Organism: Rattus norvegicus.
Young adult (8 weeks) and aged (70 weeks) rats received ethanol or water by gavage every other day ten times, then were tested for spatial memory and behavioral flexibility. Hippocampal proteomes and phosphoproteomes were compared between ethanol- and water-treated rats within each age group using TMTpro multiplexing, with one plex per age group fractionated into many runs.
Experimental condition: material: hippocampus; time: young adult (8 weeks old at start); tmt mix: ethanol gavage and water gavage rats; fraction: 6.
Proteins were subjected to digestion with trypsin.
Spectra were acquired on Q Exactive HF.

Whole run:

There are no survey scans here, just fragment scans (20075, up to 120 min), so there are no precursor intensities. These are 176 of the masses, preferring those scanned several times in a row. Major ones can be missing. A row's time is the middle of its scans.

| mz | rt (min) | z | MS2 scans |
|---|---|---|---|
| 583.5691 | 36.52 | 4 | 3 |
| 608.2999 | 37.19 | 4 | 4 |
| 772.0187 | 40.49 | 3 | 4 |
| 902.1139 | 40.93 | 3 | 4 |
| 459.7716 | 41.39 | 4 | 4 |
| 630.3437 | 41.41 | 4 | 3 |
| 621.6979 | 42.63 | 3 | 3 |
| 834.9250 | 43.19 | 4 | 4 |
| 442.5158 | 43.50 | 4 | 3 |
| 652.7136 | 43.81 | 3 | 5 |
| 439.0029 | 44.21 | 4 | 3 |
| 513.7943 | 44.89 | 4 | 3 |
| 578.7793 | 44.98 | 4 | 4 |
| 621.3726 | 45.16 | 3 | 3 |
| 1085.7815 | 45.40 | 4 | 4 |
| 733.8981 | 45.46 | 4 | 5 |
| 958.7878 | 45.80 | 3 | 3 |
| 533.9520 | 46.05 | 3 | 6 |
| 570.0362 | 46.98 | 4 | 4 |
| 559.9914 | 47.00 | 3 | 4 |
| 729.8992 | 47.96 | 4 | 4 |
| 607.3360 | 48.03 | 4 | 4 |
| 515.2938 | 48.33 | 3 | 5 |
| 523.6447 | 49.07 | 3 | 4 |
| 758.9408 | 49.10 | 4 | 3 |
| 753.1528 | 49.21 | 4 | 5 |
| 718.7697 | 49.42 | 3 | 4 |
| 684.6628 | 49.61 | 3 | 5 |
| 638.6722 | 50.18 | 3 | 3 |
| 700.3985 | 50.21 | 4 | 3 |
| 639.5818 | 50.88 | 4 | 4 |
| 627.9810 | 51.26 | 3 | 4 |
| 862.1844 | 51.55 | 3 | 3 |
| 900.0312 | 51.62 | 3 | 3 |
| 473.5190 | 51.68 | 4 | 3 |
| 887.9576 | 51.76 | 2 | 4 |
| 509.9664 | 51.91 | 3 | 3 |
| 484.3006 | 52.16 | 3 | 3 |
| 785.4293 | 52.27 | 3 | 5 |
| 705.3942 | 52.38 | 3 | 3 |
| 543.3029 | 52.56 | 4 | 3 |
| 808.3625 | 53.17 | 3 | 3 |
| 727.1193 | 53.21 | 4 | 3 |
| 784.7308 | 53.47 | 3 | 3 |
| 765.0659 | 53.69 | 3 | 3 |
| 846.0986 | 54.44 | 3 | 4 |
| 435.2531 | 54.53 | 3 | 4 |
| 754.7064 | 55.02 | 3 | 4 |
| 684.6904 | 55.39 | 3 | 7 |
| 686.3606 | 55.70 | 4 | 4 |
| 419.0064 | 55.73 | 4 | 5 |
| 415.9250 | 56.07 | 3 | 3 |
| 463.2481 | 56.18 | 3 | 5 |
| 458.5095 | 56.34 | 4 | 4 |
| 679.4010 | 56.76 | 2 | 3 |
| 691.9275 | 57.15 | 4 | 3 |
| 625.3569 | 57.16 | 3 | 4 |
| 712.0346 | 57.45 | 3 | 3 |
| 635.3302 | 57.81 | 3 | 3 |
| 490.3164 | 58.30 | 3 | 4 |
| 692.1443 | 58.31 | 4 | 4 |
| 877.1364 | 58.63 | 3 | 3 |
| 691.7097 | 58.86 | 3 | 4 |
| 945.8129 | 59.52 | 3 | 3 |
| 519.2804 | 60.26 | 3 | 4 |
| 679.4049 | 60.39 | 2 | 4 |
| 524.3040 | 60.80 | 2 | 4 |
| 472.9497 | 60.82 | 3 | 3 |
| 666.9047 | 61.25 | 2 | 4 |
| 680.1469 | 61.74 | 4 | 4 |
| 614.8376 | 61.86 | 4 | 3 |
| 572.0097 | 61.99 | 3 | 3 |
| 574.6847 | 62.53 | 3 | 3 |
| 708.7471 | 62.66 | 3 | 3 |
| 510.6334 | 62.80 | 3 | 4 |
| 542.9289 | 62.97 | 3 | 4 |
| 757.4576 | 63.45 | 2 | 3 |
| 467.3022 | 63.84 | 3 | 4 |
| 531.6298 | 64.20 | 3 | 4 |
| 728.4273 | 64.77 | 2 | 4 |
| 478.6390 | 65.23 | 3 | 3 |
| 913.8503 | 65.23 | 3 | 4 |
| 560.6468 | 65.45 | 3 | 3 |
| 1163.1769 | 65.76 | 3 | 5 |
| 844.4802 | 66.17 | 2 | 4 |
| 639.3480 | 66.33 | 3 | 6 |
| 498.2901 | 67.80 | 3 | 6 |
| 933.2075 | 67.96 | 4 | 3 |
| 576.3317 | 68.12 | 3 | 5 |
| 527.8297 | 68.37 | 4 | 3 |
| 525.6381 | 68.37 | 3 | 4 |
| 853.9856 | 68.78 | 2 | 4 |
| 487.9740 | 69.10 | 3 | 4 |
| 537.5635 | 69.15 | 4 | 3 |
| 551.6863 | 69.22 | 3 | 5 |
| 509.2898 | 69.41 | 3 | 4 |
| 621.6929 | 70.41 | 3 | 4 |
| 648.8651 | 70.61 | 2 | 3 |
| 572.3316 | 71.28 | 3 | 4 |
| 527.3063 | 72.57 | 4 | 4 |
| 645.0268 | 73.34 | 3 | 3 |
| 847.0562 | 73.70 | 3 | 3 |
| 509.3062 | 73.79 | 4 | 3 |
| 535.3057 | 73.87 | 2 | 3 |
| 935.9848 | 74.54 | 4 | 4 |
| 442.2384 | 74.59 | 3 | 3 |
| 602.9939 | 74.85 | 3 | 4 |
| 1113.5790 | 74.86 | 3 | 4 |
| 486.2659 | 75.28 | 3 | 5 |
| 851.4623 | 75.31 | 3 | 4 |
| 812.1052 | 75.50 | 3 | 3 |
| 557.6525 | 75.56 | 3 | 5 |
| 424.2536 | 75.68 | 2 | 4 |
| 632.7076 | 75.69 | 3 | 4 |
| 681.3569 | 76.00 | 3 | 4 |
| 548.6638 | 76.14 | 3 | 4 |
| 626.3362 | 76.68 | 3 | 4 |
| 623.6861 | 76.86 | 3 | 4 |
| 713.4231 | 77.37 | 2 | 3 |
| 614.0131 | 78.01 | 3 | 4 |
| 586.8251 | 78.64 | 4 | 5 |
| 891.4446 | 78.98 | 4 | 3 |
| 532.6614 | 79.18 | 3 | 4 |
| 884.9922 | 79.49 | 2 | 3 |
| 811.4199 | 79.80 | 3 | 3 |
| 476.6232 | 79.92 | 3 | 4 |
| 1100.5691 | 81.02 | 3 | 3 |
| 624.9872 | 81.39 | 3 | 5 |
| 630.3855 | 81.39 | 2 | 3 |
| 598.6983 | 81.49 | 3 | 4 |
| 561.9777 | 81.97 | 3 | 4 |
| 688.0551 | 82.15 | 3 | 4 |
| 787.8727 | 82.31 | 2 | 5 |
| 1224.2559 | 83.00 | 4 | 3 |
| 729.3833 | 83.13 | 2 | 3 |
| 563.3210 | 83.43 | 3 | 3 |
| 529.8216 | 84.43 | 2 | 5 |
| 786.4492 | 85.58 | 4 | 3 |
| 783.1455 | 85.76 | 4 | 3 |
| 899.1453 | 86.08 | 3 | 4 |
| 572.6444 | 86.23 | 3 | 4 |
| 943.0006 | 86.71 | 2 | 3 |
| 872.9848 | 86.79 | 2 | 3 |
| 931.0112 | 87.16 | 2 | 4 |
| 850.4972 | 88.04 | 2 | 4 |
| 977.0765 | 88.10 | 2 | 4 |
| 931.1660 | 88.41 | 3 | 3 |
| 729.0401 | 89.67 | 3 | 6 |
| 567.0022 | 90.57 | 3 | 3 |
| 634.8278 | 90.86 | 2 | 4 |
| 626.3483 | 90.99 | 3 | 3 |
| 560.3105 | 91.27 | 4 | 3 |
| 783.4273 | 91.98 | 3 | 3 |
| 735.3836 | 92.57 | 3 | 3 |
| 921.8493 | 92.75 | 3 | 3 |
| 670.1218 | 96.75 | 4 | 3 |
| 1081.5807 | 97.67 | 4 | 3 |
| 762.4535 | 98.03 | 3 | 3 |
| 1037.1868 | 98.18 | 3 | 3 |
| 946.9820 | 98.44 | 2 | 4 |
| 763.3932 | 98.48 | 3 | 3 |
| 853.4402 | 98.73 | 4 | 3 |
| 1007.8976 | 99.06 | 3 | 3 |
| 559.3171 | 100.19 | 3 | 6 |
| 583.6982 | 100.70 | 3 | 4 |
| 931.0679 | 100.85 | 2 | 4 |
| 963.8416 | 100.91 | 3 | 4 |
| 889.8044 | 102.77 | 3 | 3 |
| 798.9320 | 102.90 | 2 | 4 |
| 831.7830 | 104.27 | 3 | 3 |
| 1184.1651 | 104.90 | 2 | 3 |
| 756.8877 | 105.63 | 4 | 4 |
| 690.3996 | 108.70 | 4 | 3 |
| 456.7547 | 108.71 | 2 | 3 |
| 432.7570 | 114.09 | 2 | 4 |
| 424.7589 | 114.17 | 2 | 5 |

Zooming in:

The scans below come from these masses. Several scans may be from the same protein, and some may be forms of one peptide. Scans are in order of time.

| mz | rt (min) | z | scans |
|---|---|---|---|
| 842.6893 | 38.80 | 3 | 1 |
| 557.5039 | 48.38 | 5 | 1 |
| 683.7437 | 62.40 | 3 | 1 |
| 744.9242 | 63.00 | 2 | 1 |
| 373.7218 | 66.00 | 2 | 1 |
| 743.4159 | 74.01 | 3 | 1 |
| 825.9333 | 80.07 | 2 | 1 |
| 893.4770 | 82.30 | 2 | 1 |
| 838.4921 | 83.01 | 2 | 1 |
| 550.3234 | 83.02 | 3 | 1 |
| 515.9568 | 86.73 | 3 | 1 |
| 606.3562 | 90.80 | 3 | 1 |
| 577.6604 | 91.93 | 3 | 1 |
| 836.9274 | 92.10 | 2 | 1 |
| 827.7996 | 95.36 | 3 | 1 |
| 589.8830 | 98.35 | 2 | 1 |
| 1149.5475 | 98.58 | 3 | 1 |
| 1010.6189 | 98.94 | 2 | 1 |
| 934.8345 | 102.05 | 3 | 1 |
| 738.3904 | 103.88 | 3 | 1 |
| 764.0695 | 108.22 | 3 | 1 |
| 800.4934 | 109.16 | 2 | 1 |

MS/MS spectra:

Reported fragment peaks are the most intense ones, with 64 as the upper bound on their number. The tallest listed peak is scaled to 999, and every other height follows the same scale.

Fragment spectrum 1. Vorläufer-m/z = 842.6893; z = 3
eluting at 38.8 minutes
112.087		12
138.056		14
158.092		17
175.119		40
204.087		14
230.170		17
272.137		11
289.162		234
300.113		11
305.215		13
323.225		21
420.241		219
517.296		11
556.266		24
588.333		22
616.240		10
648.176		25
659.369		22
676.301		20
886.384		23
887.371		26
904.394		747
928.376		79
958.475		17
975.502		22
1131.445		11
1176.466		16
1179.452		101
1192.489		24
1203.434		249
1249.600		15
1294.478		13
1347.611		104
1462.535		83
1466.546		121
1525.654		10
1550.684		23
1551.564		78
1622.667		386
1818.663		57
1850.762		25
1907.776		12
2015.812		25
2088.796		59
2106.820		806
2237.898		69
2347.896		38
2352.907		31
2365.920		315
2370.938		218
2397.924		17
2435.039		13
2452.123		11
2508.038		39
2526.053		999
Putative peptide: [+304.2071]-DPAAC[+57.0215]RPC[+57.0215]DC[+57.0215]DPMGSQDGGR (secure, 99%)
Explained peaks: 2526.053 (p), 2106.820 (y19), 904.394 (y9), 1622.667 (b11), 289.162 (y3), 420.241 (b1), 1347.611 (b9), 1179.452 (y11), 1551.564 (y14), 2237.898 (b17), 2088.796 (y19-H2O), 175.119 (y1), 887.371 (y9-NH3), 648.176 (int. PC[+57.0215]DC[+57.0215]D), 1850.762 (b13), 556.266 (int. PAAC[+57.0215]R), 886.384 (y9-H2O), 975.502 (b6), 588.333 (b3), 659.369 (b4), 676.301 (y7), 158.092 (y1-NH3), 958.475 (b6-NH3), 1176.466 (b19^2), 305.215 (intact tag), 1294.478 (y12), 112.087 (immonium R-NH3), 1907.776 (b14), 272.137 (y3-NH3), 517.296 (b2), 616.240 (int. PMGSQD)

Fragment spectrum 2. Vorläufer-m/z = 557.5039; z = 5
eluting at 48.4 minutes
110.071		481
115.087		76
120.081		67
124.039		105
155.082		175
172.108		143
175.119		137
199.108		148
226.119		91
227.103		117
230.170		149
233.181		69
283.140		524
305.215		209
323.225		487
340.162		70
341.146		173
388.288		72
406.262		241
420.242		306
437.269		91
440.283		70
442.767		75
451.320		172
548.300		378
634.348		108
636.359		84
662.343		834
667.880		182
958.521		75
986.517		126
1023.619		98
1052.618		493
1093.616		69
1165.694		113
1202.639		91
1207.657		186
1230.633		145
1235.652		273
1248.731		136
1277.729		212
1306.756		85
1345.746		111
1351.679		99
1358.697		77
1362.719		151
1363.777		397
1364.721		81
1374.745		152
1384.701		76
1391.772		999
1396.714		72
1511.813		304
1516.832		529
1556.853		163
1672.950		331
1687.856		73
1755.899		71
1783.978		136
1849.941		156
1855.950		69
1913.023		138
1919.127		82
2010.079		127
Putative peptide: none found

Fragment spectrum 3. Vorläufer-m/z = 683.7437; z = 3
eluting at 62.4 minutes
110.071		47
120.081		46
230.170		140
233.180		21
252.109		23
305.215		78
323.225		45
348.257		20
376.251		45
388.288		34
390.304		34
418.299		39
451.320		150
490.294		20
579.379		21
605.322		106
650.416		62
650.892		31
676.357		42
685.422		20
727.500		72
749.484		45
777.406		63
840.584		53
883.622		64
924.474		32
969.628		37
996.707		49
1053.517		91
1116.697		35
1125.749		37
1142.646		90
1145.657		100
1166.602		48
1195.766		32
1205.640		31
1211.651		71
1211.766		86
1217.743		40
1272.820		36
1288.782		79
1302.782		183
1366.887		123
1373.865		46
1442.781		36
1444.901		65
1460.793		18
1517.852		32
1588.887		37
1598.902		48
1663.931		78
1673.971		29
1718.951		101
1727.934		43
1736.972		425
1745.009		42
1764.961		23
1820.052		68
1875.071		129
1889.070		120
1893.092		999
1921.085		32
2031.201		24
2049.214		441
Putative peptide: [+304.2071]-ANDATFEIK[+304.2071]K[+304.2071] (secure, 99%)
Explained peaks: 2049.214 (p), 451.320 (y1), 605.322 (b3), 1053.517 (b7), 305.215 (intact tag), 1444.901 (y7), 883.622 (y2), 777.406 (b5), 996.707 (y3), 1166.602 (b8), 1598.902 (b9), 1373.865 (y6), 120.081 (immonium F), 376.251 (b1), 676.357 (b4), 1125.749 (y4), 1272.820 (y5), 924.474 (b6), 1673.971 (y9), 490.294 (b2), 348.257 (a1)

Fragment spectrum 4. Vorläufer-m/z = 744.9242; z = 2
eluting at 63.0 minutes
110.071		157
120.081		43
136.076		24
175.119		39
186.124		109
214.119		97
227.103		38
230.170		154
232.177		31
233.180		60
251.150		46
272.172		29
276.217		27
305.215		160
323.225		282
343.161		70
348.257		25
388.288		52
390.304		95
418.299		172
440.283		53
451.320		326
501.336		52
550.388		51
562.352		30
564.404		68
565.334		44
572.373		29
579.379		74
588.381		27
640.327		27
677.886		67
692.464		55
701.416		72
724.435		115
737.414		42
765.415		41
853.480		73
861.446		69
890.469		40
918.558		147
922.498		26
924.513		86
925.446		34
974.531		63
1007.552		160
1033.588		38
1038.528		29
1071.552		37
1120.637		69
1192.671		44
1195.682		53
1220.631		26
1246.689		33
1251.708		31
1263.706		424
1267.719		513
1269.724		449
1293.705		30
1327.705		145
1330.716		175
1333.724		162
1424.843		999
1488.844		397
Putative peptide: [+304.2071]-LM[+15.9949]AEC[+57.0215]LK[+304.2071] (secure, 99%)
Explained peaks: 1488.844 (p), 451.320 (y1), 418.299 (b1), 1007.552 (y6-CH4SO), 305.215 (intact tag), 724.435 (y3), 390.304 (a1), 924.513 (y5), 853.480 (y4), 701.416 (b4-CH4SO), 861.446 (b5-CH4SO), 564.404 (y2), 974.531 (b6-CH4SO), 501.336 (b2-CH4SO), 565.334 (b2), 737.414 (a4), 765.415 (b4), 1071.552 (y6), 925.446 (b5), 572.373 (b3-CH4SO), 1038.528 (b6)

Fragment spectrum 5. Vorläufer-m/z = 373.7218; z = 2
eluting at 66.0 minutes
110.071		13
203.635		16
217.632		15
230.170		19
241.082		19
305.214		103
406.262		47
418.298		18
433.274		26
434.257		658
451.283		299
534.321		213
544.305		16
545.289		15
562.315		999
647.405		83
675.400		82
Putative peptide: unidentified

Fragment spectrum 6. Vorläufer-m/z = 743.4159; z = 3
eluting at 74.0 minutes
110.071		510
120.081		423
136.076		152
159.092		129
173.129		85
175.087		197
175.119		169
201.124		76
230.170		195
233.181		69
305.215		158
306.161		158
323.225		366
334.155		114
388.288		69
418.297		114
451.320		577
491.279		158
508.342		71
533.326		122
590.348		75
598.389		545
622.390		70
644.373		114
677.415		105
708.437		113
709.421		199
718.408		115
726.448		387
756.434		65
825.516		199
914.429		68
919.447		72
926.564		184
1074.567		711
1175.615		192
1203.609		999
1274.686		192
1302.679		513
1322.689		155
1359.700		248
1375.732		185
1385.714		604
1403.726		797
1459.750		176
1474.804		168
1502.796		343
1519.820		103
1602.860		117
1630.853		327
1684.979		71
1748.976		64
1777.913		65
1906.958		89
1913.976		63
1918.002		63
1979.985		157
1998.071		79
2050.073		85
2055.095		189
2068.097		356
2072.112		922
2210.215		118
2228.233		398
Putative peptide: [+304.2071]-RPQSWDEVTVQFK[+304.2071] (secure, 99%)
Explained peaks: 1203.609 (b7), 1403.726 (b9), 1074.567 (b6), 1385.714 (b9-H2O), 451.320 (y1), 598.389 (y2), 1302.679 (b8), 120.081 (immonium F), 2228.233 (p), 726.448 (y3), 1502.796 (b10), 1630.853 (b11), 825.516 (y4), 709.421 (y3-NH3), 1175.615 (a7), 1274.686 (a8), 1375.732 (a9), 926.564 (y5), 1474.804 (a10), 305.215 (intact tag), 159.092 (immonium W), 1602.860 (a11), 708.437 (y3-H2O), 173.129 (int. VT-CO), 201.124 (int. VT), 756.434 (b4-NH3), 1777.913 (b12)

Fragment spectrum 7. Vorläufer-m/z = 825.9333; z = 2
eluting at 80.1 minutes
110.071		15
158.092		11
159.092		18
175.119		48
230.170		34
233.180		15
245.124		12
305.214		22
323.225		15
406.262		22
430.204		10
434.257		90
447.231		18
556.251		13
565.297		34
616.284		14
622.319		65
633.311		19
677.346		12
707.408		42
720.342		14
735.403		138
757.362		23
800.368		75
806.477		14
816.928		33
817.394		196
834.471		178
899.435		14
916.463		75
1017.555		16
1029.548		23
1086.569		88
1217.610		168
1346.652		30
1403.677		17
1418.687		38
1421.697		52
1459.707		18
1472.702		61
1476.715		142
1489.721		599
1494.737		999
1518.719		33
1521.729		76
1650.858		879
Putative peptide: [+304.2071]-EMGIVPSWGGASR (secure, 99%)
Explained peaks: 1650.858 (p), 817.394 (y8), 834.471 (b5), 1217.610 (y12), 735.403 (b4), 434.257 (b1), 1086.569 (y11), 800.368 (y8-NH3), 916.463 (y9), 622.319 (b3), 175.119 (y1), 707.408 (a4), 565.297 (b2), 816.928 (p-H2O^2), 1029.548 (y10), 305.214 (intact tag), 406.262 (a1), 633.311 (y6), 447.231 (y5), 159.092 (immonium W), 616.284 (y6-NH3), 899.435 (y9-NH3), 720.342 (y7), 806.477 (a5), 556.251 (int. PSWGGA), 245.124 (y2-NH3), 158.092 (y1-NH3), 430.204 (y5-NH3)

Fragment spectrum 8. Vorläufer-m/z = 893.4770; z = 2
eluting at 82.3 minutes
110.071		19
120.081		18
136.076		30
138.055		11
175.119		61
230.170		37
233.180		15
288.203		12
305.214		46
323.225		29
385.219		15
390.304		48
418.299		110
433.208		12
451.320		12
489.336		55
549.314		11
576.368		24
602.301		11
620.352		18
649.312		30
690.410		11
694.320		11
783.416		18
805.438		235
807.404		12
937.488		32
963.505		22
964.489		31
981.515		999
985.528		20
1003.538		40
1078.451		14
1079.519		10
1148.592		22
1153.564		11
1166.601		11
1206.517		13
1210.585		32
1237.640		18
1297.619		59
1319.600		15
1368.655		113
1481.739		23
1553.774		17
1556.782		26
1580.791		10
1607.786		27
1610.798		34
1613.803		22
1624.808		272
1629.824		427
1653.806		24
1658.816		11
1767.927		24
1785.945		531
Putative peptide: [+304.2071]-LASGGDPTYAFNIR (secure, 99%)
Explained peaks: 981.515 (y8), 1785.945 (p), 805.438 (b6), 1368.655 (y13), 418.299 (b1), 175.119 (y1), 1297.619 (y12), 489.336 (b2), 390.304 (a1), 305.214 (intact tag), 1003.538 (b8), 1210.585 (y11), 964.489 (y8-NH3), 136.076 (immonium Y), 649.312 (y12^2), 576.368 (b3), 963.505 (y8-H2O), 1148.592 (b9-H2O), 985.528 (b8-H2O), 120.081 (immonium F), 620.352 (y5), 783.416 (y6), 1237.640 (b10), 385.219 (y3-NH3), 288.203 (y2), 433.208 (int. PTYA), 1166.601 (b9), 549.314 (y4), 694.320 (int. PTYAFN), 1153.564 (y10), 690.410 (b5), 1079.519 (y9-NH3)

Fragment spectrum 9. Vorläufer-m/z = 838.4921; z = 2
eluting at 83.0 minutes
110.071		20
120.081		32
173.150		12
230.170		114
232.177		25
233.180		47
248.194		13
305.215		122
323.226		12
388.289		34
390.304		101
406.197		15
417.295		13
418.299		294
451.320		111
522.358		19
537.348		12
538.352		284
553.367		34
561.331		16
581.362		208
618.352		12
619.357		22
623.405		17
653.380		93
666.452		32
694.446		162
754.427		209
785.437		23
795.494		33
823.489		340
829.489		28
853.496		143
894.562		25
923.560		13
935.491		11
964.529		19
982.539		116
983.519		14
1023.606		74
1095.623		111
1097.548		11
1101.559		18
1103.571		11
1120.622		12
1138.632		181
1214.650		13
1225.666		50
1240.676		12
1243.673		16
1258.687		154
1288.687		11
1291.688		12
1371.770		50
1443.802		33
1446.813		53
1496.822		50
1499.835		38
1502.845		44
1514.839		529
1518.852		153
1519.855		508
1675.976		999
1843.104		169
Putative peptide: [+304.2071]-LYLEVTDSK[+304.2071] (secure, 99%)
Explained peaks: 1675.976 (p), 823.489 (b4), 418.299 (b1), 538.352 (y2), 754.427 (y4), 581.362 (b2), 1138.632 (b7), 694.446 (b3), 1258.687 (y8), 853.496 (y5), 305.215 (intact tag), 982.539 (y6), 451.320 (y1), 1095.623 (y7), 390.304 (a1), 653.380 (y3), 1023.606 (b6), 1225.666 (b8), 553.367 (a2), 795.494 (a4), 666.452 (a3), 829.489 (p-H2O^2), 964.529 (y6-H2O), 406.197 (int. YLE), 1240.676 (y8-H2O), 1120.622 (b7-H2O)

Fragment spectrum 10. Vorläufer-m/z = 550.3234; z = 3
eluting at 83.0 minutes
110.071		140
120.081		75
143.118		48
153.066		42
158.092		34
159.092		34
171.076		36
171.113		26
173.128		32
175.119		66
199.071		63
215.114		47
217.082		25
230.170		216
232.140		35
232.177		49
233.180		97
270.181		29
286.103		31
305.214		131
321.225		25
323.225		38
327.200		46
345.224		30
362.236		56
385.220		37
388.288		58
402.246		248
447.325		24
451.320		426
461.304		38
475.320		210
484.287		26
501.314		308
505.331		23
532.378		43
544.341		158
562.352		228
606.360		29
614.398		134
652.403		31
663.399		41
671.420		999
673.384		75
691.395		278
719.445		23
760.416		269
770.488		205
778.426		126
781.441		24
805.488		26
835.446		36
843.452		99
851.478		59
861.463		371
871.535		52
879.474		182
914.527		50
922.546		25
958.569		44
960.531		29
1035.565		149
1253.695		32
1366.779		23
Putative peptide: [+304.2071]-GLSESTVGIVGLGR (secure, 99%)
Explained peaks: 671.420 (y7), 861.463 (b6-H2O), 501.314 (y5), 691.395 (b4), 760.416 (b5-H2O), 402.246 (y4), 562.352 (b3), 475.320 (b2), 770.488 (y8), 879.474 (b6), 544.341 (b3-H2O), 1035.565 (b8), 614.398 (y6), 305.214 (intact tag), 778.426 (b5), 673.384 (b4-H2O), 175.119 (y1), 199.071 (int. SE-H2O), 851.478 (a6), 362.236 (b1), 871.535 (y9), 143.118 (int. GI-CO), 215.114 (y2-NH3), 327.200 (int. GIVG), 958.569 (y10), 663.399 (a4), 385.220 (y4-NH3), 232.140 (y2), 158.092 (y1-NH3), 345.224 (y3), 270.181 (int. VGI), 960.531 (b7-H2O), 484.287 (y5-NH3), 171.113 (int. GI), 217.082 (int. SE), 447.325 (a2)

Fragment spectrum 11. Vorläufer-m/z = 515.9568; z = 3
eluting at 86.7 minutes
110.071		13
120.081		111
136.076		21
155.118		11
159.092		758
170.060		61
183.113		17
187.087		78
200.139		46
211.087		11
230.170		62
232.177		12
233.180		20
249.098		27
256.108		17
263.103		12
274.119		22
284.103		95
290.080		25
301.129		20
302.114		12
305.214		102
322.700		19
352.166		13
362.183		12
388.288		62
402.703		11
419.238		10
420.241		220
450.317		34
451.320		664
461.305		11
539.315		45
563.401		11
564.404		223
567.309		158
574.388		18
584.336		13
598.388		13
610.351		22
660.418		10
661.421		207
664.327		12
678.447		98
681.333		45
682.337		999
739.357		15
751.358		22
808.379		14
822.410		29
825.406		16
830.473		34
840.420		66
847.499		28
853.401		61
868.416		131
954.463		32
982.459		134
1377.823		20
Putative peptide: [+304.2071]-DFDWNLK[+304.2071] (secure, 99%)
Explained peaks: 682.337 (b3), 159.092 (immonium W), 451.320 (y1), 564.404 (y2), 420.241 (b1), 661.421 (y3-NH3), 567.309 (b2), 982.459 (b5), 868.416 (b4), 120.081 (immonium F), 305.214 (intact tag), 678.447 (y3), 840.420 (a4), 539.315 (a2), 954.463 (a5), 847.499 (y4-NH3), 274.119 (int. DW-CO), 301.129 (int. WN), 664.327 (b3-H2O), 263.103 (int. FD), 302.114 (int. DW)

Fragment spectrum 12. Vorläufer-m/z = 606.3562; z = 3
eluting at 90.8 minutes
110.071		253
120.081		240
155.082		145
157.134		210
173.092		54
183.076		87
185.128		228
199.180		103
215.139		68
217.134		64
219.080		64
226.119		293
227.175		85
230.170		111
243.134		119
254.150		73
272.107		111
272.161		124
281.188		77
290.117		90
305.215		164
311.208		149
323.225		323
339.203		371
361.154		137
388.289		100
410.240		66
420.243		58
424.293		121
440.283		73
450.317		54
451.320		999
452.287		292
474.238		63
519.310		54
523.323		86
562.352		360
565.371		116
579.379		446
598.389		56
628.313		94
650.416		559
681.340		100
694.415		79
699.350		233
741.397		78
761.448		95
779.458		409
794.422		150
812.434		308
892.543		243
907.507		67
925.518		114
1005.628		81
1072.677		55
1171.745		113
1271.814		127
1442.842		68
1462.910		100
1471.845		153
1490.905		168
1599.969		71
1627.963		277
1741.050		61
Putative peptide: IASMAPGALLLEAQK[+304.2071] (secure, 99%)
Explained peaks: 451.320 (y1), 650.416 (y3), 579.379 (y2), 779.458 (y4), 339.203 (int. PGAL), 562.352 (y2-NH3), 812.434 (b9), 226.119 (int. APG), 452.287 (int. PGALL), 892.543 (y5), 699.350 (b8), 185.128 (b2), 157.134 (a2), 305.215 (intact tag), 794.422 (b9-H2O), 155.082 (int. PG), 361.154 (int. ASMA), 272.161 (b3), 243.134 (int. LE), 565.371 (int. PGALLL), 925.518 (b10), 1171.745 (y8-H2O), 272.107 (int. ASM-H2O), 199.180 (int. LL-CO), 681.340 (b8-H2O), 761.448 (y4-H2O), 628.313 (b7), 290.117 (int. ASM), 227.175 (int. LL), 1005.628 (y6), 254.150 (b3-H2O), 215.139 (int. LE-CO), 907.507 (b10-H2O), 219.080 (int. SM), 474.238 (b5)

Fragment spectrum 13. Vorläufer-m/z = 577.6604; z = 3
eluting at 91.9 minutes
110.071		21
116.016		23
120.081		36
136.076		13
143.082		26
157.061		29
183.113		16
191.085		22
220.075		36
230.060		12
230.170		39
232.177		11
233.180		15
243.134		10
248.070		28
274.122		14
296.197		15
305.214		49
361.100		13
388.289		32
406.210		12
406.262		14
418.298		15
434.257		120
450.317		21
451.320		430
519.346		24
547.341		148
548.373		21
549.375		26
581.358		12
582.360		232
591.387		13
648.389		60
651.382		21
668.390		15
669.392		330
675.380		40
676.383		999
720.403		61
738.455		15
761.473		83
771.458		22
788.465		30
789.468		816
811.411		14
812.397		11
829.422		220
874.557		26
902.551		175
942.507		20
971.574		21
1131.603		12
Putative peptide: [+304.2071]-ELELLC[+57.0215]SMK[+304.2071] (secure, 99%)
Explained peaks: 676.383 (b3), 789.468 (b4), 451.320 (y1), 669.392 (y3), 582.360 (y2), 829.422 (y4), 902.551 (b5), 547.341 (b2), 434.257 (b1), 761.473 (a4), 648.389 (a3), 305.214 (intact tag), 220.075 (int. C[+57.0215]S-CO), 248.070 (int. C[+57.0215]S), 874.557 (a5), 519.346 (a2), 771.458 (b4-H2O), 651.382 (y3-H2O), 942.507 (y5), 811.411 (y4-H2O), 406.262 (a1), 274.122 (int. LC[+57.0215]), 1131.603 (b7-H2O), 406.210 (y4-H2O^2), 230.060 (int. C[+57.0215]S-H2O), 812.397 (y4-NH3), 243.134 (int. LE)

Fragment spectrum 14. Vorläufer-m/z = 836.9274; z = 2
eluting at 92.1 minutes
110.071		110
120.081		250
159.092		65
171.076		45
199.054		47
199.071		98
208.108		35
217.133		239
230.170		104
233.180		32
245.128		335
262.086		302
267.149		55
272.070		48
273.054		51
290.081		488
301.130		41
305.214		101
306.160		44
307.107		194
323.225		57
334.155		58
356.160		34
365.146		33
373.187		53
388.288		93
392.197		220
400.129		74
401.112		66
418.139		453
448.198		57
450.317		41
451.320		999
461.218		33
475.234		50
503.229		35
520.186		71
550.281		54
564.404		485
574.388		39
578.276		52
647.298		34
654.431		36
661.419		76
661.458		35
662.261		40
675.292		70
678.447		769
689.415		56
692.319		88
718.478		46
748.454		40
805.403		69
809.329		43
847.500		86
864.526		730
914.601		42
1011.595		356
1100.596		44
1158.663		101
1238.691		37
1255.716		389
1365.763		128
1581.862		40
Putative peptide: C[+57.0215]EQPFFWNIK[+304.2071] (secure, 99%)
Explained peaks: 451.320 (y1), 678.447 (y3), 864.526 (y4), 290.081 (b2), 564.404 (y2), 418.139 (b3), 1255.716 (y7), 1011.595 (y5), 245.128 (int. PF), 262.086 (a2), 120.081 (immonium F), 217.133 (int. PF-CO), 392.197 (int. PFF), 1158.663 (y6), 305.214 (intact tag), 692.319 (int. PFFWN), 847.500 (y4-NH3), 661.419 (y3-NH3), 400.129 (b3-H2O), 805.403 (int. PFFWNI), 401.112 (b3-NH3), 159.092 (immonium W), 334.155 (int. FW), 448.198 (int. FWN), 373.187 (int. QPF), 578.276 (int. PFFW), 272.070 (b2-H2O), 306.160 (int. FW-CO), 809.329 (b6), 301.130 (int. WN), 662.261 (b5), 1238.691 (y7-NH3)

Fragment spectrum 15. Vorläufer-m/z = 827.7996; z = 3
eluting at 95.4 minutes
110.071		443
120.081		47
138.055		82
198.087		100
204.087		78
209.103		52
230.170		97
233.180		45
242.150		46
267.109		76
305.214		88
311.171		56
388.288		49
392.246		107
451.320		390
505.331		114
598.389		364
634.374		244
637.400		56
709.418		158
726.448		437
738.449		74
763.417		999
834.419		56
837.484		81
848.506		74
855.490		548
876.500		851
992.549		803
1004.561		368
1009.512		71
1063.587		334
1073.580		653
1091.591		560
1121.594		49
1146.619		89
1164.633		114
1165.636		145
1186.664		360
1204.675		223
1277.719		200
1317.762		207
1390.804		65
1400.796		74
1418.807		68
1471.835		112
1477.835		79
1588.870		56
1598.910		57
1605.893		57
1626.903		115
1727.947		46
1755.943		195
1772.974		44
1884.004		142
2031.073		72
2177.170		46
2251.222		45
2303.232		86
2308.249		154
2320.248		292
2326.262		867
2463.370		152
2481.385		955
Putative peptide: [+304.2071]-SIEEIQSLITAHEQFK[+304.2071] (secure, 99%)
Explained peaks: 763.417 (b4), 2481.385 (p), 876.500 (b5), 992.549 (y5), 1073.580 (b7-H2O), 1091.591 (b7), 855.490 (y4), 110.071 (immonium H), 726.448 (y3), 451.320 (y1), 1004.561 (b6), 598.389 (y2), 1186.664 (b8-H2O), 1063.587 (y6), 634.374 (b3), 1204.675 (b8), 1317.762 (b9), 1277.719 (y8), 1755.943 (b13), 709.418 (y3-NH3), 1165.636 (y7 isotope), 1884.004 (b14), 1626.903 (b12), 1164.633 (y7), 505.331 (b2), 1471.835 (b11-H2O), 392.246 (b1), 1146.619 (y7-H2O), 305.214 (intact tag), 837.484 (y4-H2O), 1477.835 (y10), 267.109 (int. HE), 848.506 (a5), 1400.796 (b10-H2O), 2031.073 (b15), 1418.807 (b10), 1390.804 (y9), 1598.910 (a12), 1605.893 (y11), 1588.870 (y11-NH3), 209.103 (int. AH), 120.081 (immonium F), 242.150 (int. IQ), 1727.947 (a13)

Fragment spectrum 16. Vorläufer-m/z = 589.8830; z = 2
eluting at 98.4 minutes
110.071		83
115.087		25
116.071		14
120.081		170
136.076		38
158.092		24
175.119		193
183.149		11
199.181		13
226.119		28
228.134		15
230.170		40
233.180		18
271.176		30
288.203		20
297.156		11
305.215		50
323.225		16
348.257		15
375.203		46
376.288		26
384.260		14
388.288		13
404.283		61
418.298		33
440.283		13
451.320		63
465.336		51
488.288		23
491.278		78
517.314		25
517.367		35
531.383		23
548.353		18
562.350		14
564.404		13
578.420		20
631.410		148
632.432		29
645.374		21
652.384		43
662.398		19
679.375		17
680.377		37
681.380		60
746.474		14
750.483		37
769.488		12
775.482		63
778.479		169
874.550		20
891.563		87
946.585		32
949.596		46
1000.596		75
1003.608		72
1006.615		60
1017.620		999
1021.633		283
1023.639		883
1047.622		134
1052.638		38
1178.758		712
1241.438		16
Putative peptide: [+304.2071]-VLNFLIR (uncertain, 50%); or [+304.2071]-VLNFLLR (uncertain, 50%)
These differ only by I and L, which have the same mass.
Explained peaks, taking the likeliest candidate: 1178.758 (p), 175.119 (y1), 120.081 (immonium F), 778.479 (b4), 631.410 (b3), 891.563 (b5), 775.482 (y6), 404.283 (b1), 305.215 (intact tag), 375.203 (int. LNF), 750.483 (a4), 517.367 (b2), 271.176 (y2-NH3), 376.288 (a1), 158.092 (y1-NH3), 488.288 (int. LNFL), 645.374 (y5-NH3), 288.203 (y2), 662.398 (y5), 548.353 (y4), 384.260 (y3-NH3)

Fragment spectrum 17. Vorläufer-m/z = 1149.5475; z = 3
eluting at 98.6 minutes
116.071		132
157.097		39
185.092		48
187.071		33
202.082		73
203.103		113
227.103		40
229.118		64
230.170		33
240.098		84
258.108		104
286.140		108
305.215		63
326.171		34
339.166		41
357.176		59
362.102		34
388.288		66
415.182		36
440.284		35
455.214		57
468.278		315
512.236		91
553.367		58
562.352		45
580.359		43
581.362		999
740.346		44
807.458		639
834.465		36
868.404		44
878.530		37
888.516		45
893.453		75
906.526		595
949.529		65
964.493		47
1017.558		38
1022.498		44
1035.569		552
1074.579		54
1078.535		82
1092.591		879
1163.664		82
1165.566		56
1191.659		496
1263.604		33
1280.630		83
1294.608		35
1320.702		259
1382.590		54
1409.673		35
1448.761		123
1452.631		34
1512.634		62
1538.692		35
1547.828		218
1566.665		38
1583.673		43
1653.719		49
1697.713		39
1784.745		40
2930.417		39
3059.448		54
Putative peptide: [+304.2071]-YIPEVEGVEQVMDDEESDEK[+304.2071]EANSP (secure, 99%)
Explained peaks: 581.362 (b2), 1092.591 (b7), 807.458 (b4), 906.526 (b5), 1035.569 (b6), 1191.659 (b8), 468.278 (b1), 1320.702 (b9), 1547.828 (b11), 116.071 (y1), 1448.761 (b10), 203.103 (y2), 286.140 (int. VEG), 258.108 (int. EQ), 512.236 (int. PEVEG), 240.098 (int. EQ-H2O), 1280.630 (y9), 1163.664 (a8), 202.082 (int. NS), 949.529 (y6), 229.118 (int. EV), 305.215 (intact tag), 357.176 (int. VEQ), 553.367 (a2), 455.214 (int. PEVE), 1074.579 (b7-H2O), 3059.448 (b21), 185.092 (y2-H2O), 562.352 (int. EK[+304.2071]), 888.516 (b5-H2O), 339.166 (int. VEQ-H2O), 227.103 (int. PE), 157.097 (int. GV), 2930.417 (b20), 1017.558 (b6-H2O), 878.530 (a5), 415.182 (int. EVEG), 1409.673 (y10), 440.284 (a1), 326.171 (int. PEV), 362.102 (int. MDD), 1263.604 (y9-NH3), 187.071 (int. EG)

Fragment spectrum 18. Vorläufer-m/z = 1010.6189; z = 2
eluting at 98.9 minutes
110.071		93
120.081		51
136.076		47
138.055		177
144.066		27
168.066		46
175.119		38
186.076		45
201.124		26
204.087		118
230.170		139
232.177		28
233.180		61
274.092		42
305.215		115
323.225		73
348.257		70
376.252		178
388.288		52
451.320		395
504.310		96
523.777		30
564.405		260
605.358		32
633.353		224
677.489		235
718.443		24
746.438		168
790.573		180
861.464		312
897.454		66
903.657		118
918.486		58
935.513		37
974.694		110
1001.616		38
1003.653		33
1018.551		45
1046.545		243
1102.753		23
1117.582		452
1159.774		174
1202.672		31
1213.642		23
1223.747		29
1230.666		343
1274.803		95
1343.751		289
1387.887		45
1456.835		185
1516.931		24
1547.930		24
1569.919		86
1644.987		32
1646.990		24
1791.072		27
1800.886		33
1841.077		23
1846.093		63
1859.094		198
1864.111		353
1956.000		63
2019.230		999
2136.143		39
Putative peptide: [+304.2071]-AQEIDGQALLLLK[+304.2071] (secure, 99%)
Explained peaks: 1117.582 (b8), 451.320 (y1), 1230.666 (b9), 861.464 (b5), 1343.751 (b10), 564.405 (y2), 1046.545 (b7), 677.489 (y3), 633.353 (b3), 1456.835 (b11), 790.573 (y4), 376.252 (b1), 1159.774 (y8), 746.438 (b4), 903.657 (y5), 305.215 (intact tag), 974.694 (y6), 504.310 (b2), 1274.803 (y9), 1569.919 (b12), 348.257 (a1), 918.486 (b6), 1018.551 (a7), 1387.887 (y10), 1001.616 (p-H2O^2), 605.358 (a3), 1644.987 (y12), 1202.672 (a9), 718.443 (a4), 1516.931 (y11), 1213.642 (b9-NH3), 1102.753 (y7)

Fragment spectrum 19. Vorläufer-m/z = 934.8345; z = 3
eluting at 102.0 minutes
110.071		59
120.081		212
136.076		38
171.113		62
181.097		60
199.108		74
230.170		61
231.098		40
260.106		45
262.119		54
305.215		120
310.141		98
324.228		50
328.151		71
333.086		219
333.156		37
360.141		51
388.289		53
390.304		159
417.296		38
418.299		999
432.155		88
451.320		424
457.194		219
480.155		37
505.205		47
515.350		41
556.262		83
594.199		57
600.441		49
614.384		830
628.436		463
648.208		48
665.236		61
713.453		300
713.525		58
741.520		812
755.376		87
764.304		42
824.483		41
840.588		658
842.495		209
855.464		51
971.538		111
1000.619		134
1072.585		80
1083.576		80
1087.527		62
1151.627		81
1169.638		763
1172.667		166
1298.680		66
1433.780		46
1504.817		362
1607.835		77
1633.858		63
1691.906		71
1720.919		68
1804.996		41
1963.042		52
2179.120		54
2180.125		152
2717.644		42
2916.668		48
Putative peptide: [+304.2071]-IPLIVC[+57.0215]GDFNAEPTEEVYK[+304.2071] (secure, 99%)
Explained peaks: 418.299 (b1), 614.384 (y2), 741.520 (b4), 1169.638 (y7), 840.588 (b5), 628.436 (b3), 451.320 (y1), 1504.817 (b11), 713.453 (y3), 333.086 (int. C[+57.0215]GD), 457.194 (int. EPTE), 120.081 (immonium F), 842.495 (y4), 1172.667 (b8), 390.304 (a1), 1000.619 (b6), 305.215 (intact tag), 971.538 (y5), 310.141 (int. EPT-H2O), 432.155 (int. VC[+57.0215]GD), 556.262 (int. PTEEV), 1151.627 (y7-H2O), 1072.585 (y6), 199.108 (int. PT), 328.151 (int. EPT), 1298.680 (y8), 1633.858 (b12), 171.113 (int. PT-CO), 181.097 (int. PT-H2O), 713.525 (a4), 262.119 (int. FN), 360.141 (int. TEE), 324.228 (int. PLI), 600.441 (a3), 1433.780 (b10), 260.106 (int. VC[+57.0215]), 824.483 (y4-H2O), 515.350 (b2), 231.098 (int. TE), 136.076 (immonium Y), 480.155 (int. C[+57.0215]GDF), 333.156 (int. FNA)

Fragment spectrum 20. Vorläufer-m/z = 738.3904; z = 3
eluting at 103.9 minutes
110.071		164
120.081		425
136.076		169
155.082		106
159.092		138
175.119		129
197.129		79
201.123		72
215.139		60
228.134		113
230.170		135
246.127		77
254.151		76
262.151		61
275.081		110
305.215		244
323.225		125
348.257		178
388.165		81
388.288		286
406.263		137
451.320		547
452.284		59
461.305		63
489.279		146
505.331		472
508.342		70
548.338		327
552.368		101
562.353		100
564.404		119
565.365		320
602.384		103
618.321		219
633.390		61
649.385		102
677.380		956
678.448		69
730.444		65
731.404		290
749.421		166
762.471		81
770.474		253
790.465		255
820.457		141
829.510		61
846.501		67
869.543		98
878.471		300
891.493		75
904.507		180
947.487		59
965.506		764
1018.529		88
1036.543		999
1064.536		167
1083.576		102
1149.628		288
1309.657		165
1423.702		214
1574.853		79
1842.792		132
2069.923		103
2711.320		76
Putative peptide: DK[+304.2071]EINC[+57.0215]LASFLENLSR (secure, 99%)
Explained peaks: 1036.543 (y9), 677.380 (b3), 965.506 (y8), 120.081 (immonium F), 548.338 (b2), 878.471 (y7), 731.404 (y6), 1149.628 (y10), 790.465 (b4), 305.215 (intact tag), 618.321 (y5), 1423.702 (y12), 904.507 (b5), 1064.536 (b6), 1309.657 (y11), 489.279 (y4), 175.119 (y1), 228.134 (int. IN), 275.081 (int. NC[+57.0215]), 649.385 (a3), 562.353 (int. K[+304.2071]E), 1018.529 (y9-H2O), 388.165 (int. INC[+57.0215]), 762.471 (a4), 201.123 (int. LS), 262.151 (y2), 947.487 (y8-H2O)

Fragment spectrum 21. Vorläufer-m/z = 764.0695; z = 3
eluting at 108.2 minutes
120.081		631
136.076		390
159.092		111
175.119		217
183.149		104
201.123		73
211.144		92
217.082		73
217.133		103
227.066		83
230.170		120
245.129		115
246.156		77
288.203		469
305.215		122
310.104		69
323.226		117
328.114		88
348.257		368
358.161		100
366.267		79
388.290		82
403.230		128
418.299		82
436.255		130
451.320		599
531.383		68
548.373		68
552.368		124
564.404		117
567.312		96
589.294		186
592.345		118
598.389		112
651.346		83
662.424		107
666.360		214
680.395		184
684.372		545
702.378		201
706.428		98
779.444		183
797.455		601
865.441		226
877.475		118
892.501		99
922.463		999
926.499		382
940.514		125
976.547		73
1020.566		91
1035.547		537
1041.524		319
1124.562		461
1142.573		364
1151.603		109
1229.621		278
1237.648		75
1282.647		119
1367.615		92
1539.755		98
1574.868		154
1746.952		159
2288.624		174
Putative peptide: [+304.2071]-MFTLEDTLLGYIADDLR (secure, 99%)
Explained peaks: 922.463 (y8), 120.081 (immonium F), 797.455 (b4), 684.372 (b3), 1035.547 (y9), 288.203 (y2), 1124.562 (b7-H2O), 136.076 (immonium Y), 926.499 (b5), 1142.573 (b7), 1041.524 (b6), 865.441 (y7), 175.119 (y1), 666.360 (b3-H2O), 702.378 (y6), 589.294 (y5), 779.444 (b4-H2O), 436.255 (b1), 403.230 (y3), 305.215 (intact tag), 358.161 (int. LED), 1237.648 (b8-H2O), 217.082 (int. DT)

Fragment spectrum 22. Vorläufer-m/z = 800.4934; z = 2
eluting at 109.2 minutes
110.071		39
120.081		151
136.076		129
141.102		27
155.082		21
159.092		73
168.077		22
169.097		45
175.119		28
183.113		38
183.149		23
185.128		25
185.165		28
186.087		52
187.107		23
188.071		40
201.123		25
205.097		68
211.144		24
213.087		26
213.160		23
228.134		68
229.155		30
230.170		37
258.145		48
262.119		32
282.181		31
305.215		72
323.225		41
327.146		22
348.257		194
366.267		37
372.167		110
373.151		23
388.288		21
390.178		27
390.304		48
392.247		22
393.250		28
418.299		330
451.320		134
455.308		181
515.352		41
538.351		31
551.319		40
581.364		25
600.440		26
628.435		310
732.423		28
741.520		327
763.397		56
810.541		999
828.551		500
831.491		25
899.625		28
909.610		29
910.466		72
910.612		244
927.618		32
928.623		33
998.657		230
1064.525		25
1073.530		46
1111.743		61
Putative peptide: [+304.2071]-LPLISVALVQGW (secure, 99%)
Explained peaks: 810.541 (b5-H2O), 828.551 (b5), 418.299 (b1), 741.520 (b4), 628.435 (b3), 998.657 (b7), 372.167 (y3-H2O), 159.092 (immonium W), 305.215 (intact tag), 205.097 (y1), 228.134 (int. VQ), 1111.743 (b8), 186.087 (int. QG), 258.145 (int. SVA), 390.304 (a1), 169.097 (int. SV-H2O), 515.352 (b2), 183.113 (int. IS-H2O), 928.623 (b6 isotope), 262.119 (y2), 927.618 (b6), 909.610 (b6-H2O), 899.625 (a6), 185.165 (int. LV-CO), 390.178 (y3), 600.440 (a3), 581.364 (int. PLISVA), 201.123 (int. IS), 185.128 (int. AL), 211.144 (int. PL), 373.151 (y3-NH3), 187.107 (int. SV), 183.149 (int. PL-CO), 213.160 (int. LV)

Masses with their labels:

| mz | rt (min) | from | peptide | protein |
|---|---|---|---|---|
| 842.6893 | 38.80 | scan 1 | [+304.2071]-DPAAC[+57.0215]RPC[+57.0215]DC[+57.0215]DPMGSQDGGR | Lamb2 |
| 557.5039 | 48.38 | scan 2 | unknown | - |
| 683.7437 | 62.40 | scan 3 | [+304.2071]-ANDATFEIK[+304.2071]K[+304.2071] | Pdha1 |
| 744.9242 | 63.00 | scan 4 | [+304.2071]-LM[+15.9949]AEC[+57.0215]LK[+304.2071] | Braf |
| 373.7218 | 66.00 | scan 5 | unknown | - |
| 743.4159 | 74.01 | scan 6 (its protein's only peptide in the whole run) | [+304.2071]-RPQSWDEVTVQFK[+304.2071] | Gprasp1 (rests on one peptide) |
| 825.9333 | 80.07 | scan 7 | [+304.2071]-EMGIVPSWGGASR | Echdc1 |
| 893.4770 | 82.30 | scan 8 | [+304.2071]-LASGGDPTYAFNIR | Hectd4 |
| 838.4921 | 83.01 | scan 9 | [+304.2071]-LYLEVTDSK[+304.2071] | Uso1 |
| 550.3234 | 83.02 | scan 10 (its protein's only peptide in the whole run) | [+304.2071]-GLSESTVGIVGLGR | Grhpr (rests on one peptide) |
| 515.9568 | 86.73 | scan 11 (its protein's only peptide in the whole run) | [+304.2071]-DFDWNLK[+304.2071] | Ythdf2 (rests on one peptide) |
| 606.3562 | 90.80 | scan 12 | IASMAPGALLLEAQK[+304.2071] | Vps16 |
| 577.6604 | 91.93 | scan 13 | [+304.2071]-ELELLC[+57.0215]SMK[+304.2071] | Hectd4 |
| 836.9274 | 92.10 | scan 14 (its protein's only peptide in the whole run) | C[+57.0215]EQPFFWNIK[+304.2071] | Wdfy1 (rests on one peptide) |
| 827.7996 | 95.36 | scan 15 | [+304.2071]-SIEEIQSLITAHEQFK[+304.2071] | Actn2 |
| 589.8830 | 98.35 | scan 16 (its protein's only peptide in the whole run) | [+304.2071]-VLNFLIR (I or L uncertain) | Utp15 (rests on one peptide) |
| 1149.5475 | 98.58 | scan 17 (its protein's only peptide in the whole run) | [+304.2071]-YIPEVEGVEQVMDDEESDEK[+304.2071]EANSP | Nfu1 (rests on one peptide) |
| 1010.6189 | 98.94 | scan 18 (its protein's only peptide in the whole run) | [+304.2071]-AQEIDGQALLLLK[+304.2071] | Phc3 (rests on one peptide) |
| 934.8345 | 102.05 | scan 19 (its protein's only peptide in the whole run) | [+304.2071]-IPLIVC[+57.0215]GDFNAEPTEEVYK[+304.2071] | Noct (rests on one peptide) |
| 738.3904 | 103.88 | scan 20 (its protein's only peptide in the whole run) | DK[+304.2071]EINC[+57.0215]LASFLENLSR | Tax1bp1 (rests on one peptide) |
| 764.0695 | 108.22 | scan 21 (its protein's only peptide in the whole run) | [+304.2071]-MFTLEDTLLGYIADDLR | Cd38 (rests on one peptide) |
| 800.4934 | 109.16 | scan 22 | [+304.2071]-LPLISVALVQGW | Echdc1 |

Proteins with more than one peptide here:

- Scans 7 and 22: 2 peptides of Ethylmalonyl-CoA decarboxylase (Echdc1, Q6AYG5). These scans cover residues 138-149 and 178-190 of its 299 residues.
- Scans 8 and 13: 2 peptides of HECT domain E3 ubiquitin protein ligase 4 (Hectd4, A0A8I5ZZM0). These scans cover residues 1505-1513 and 4136-4149 of its 4506 residues.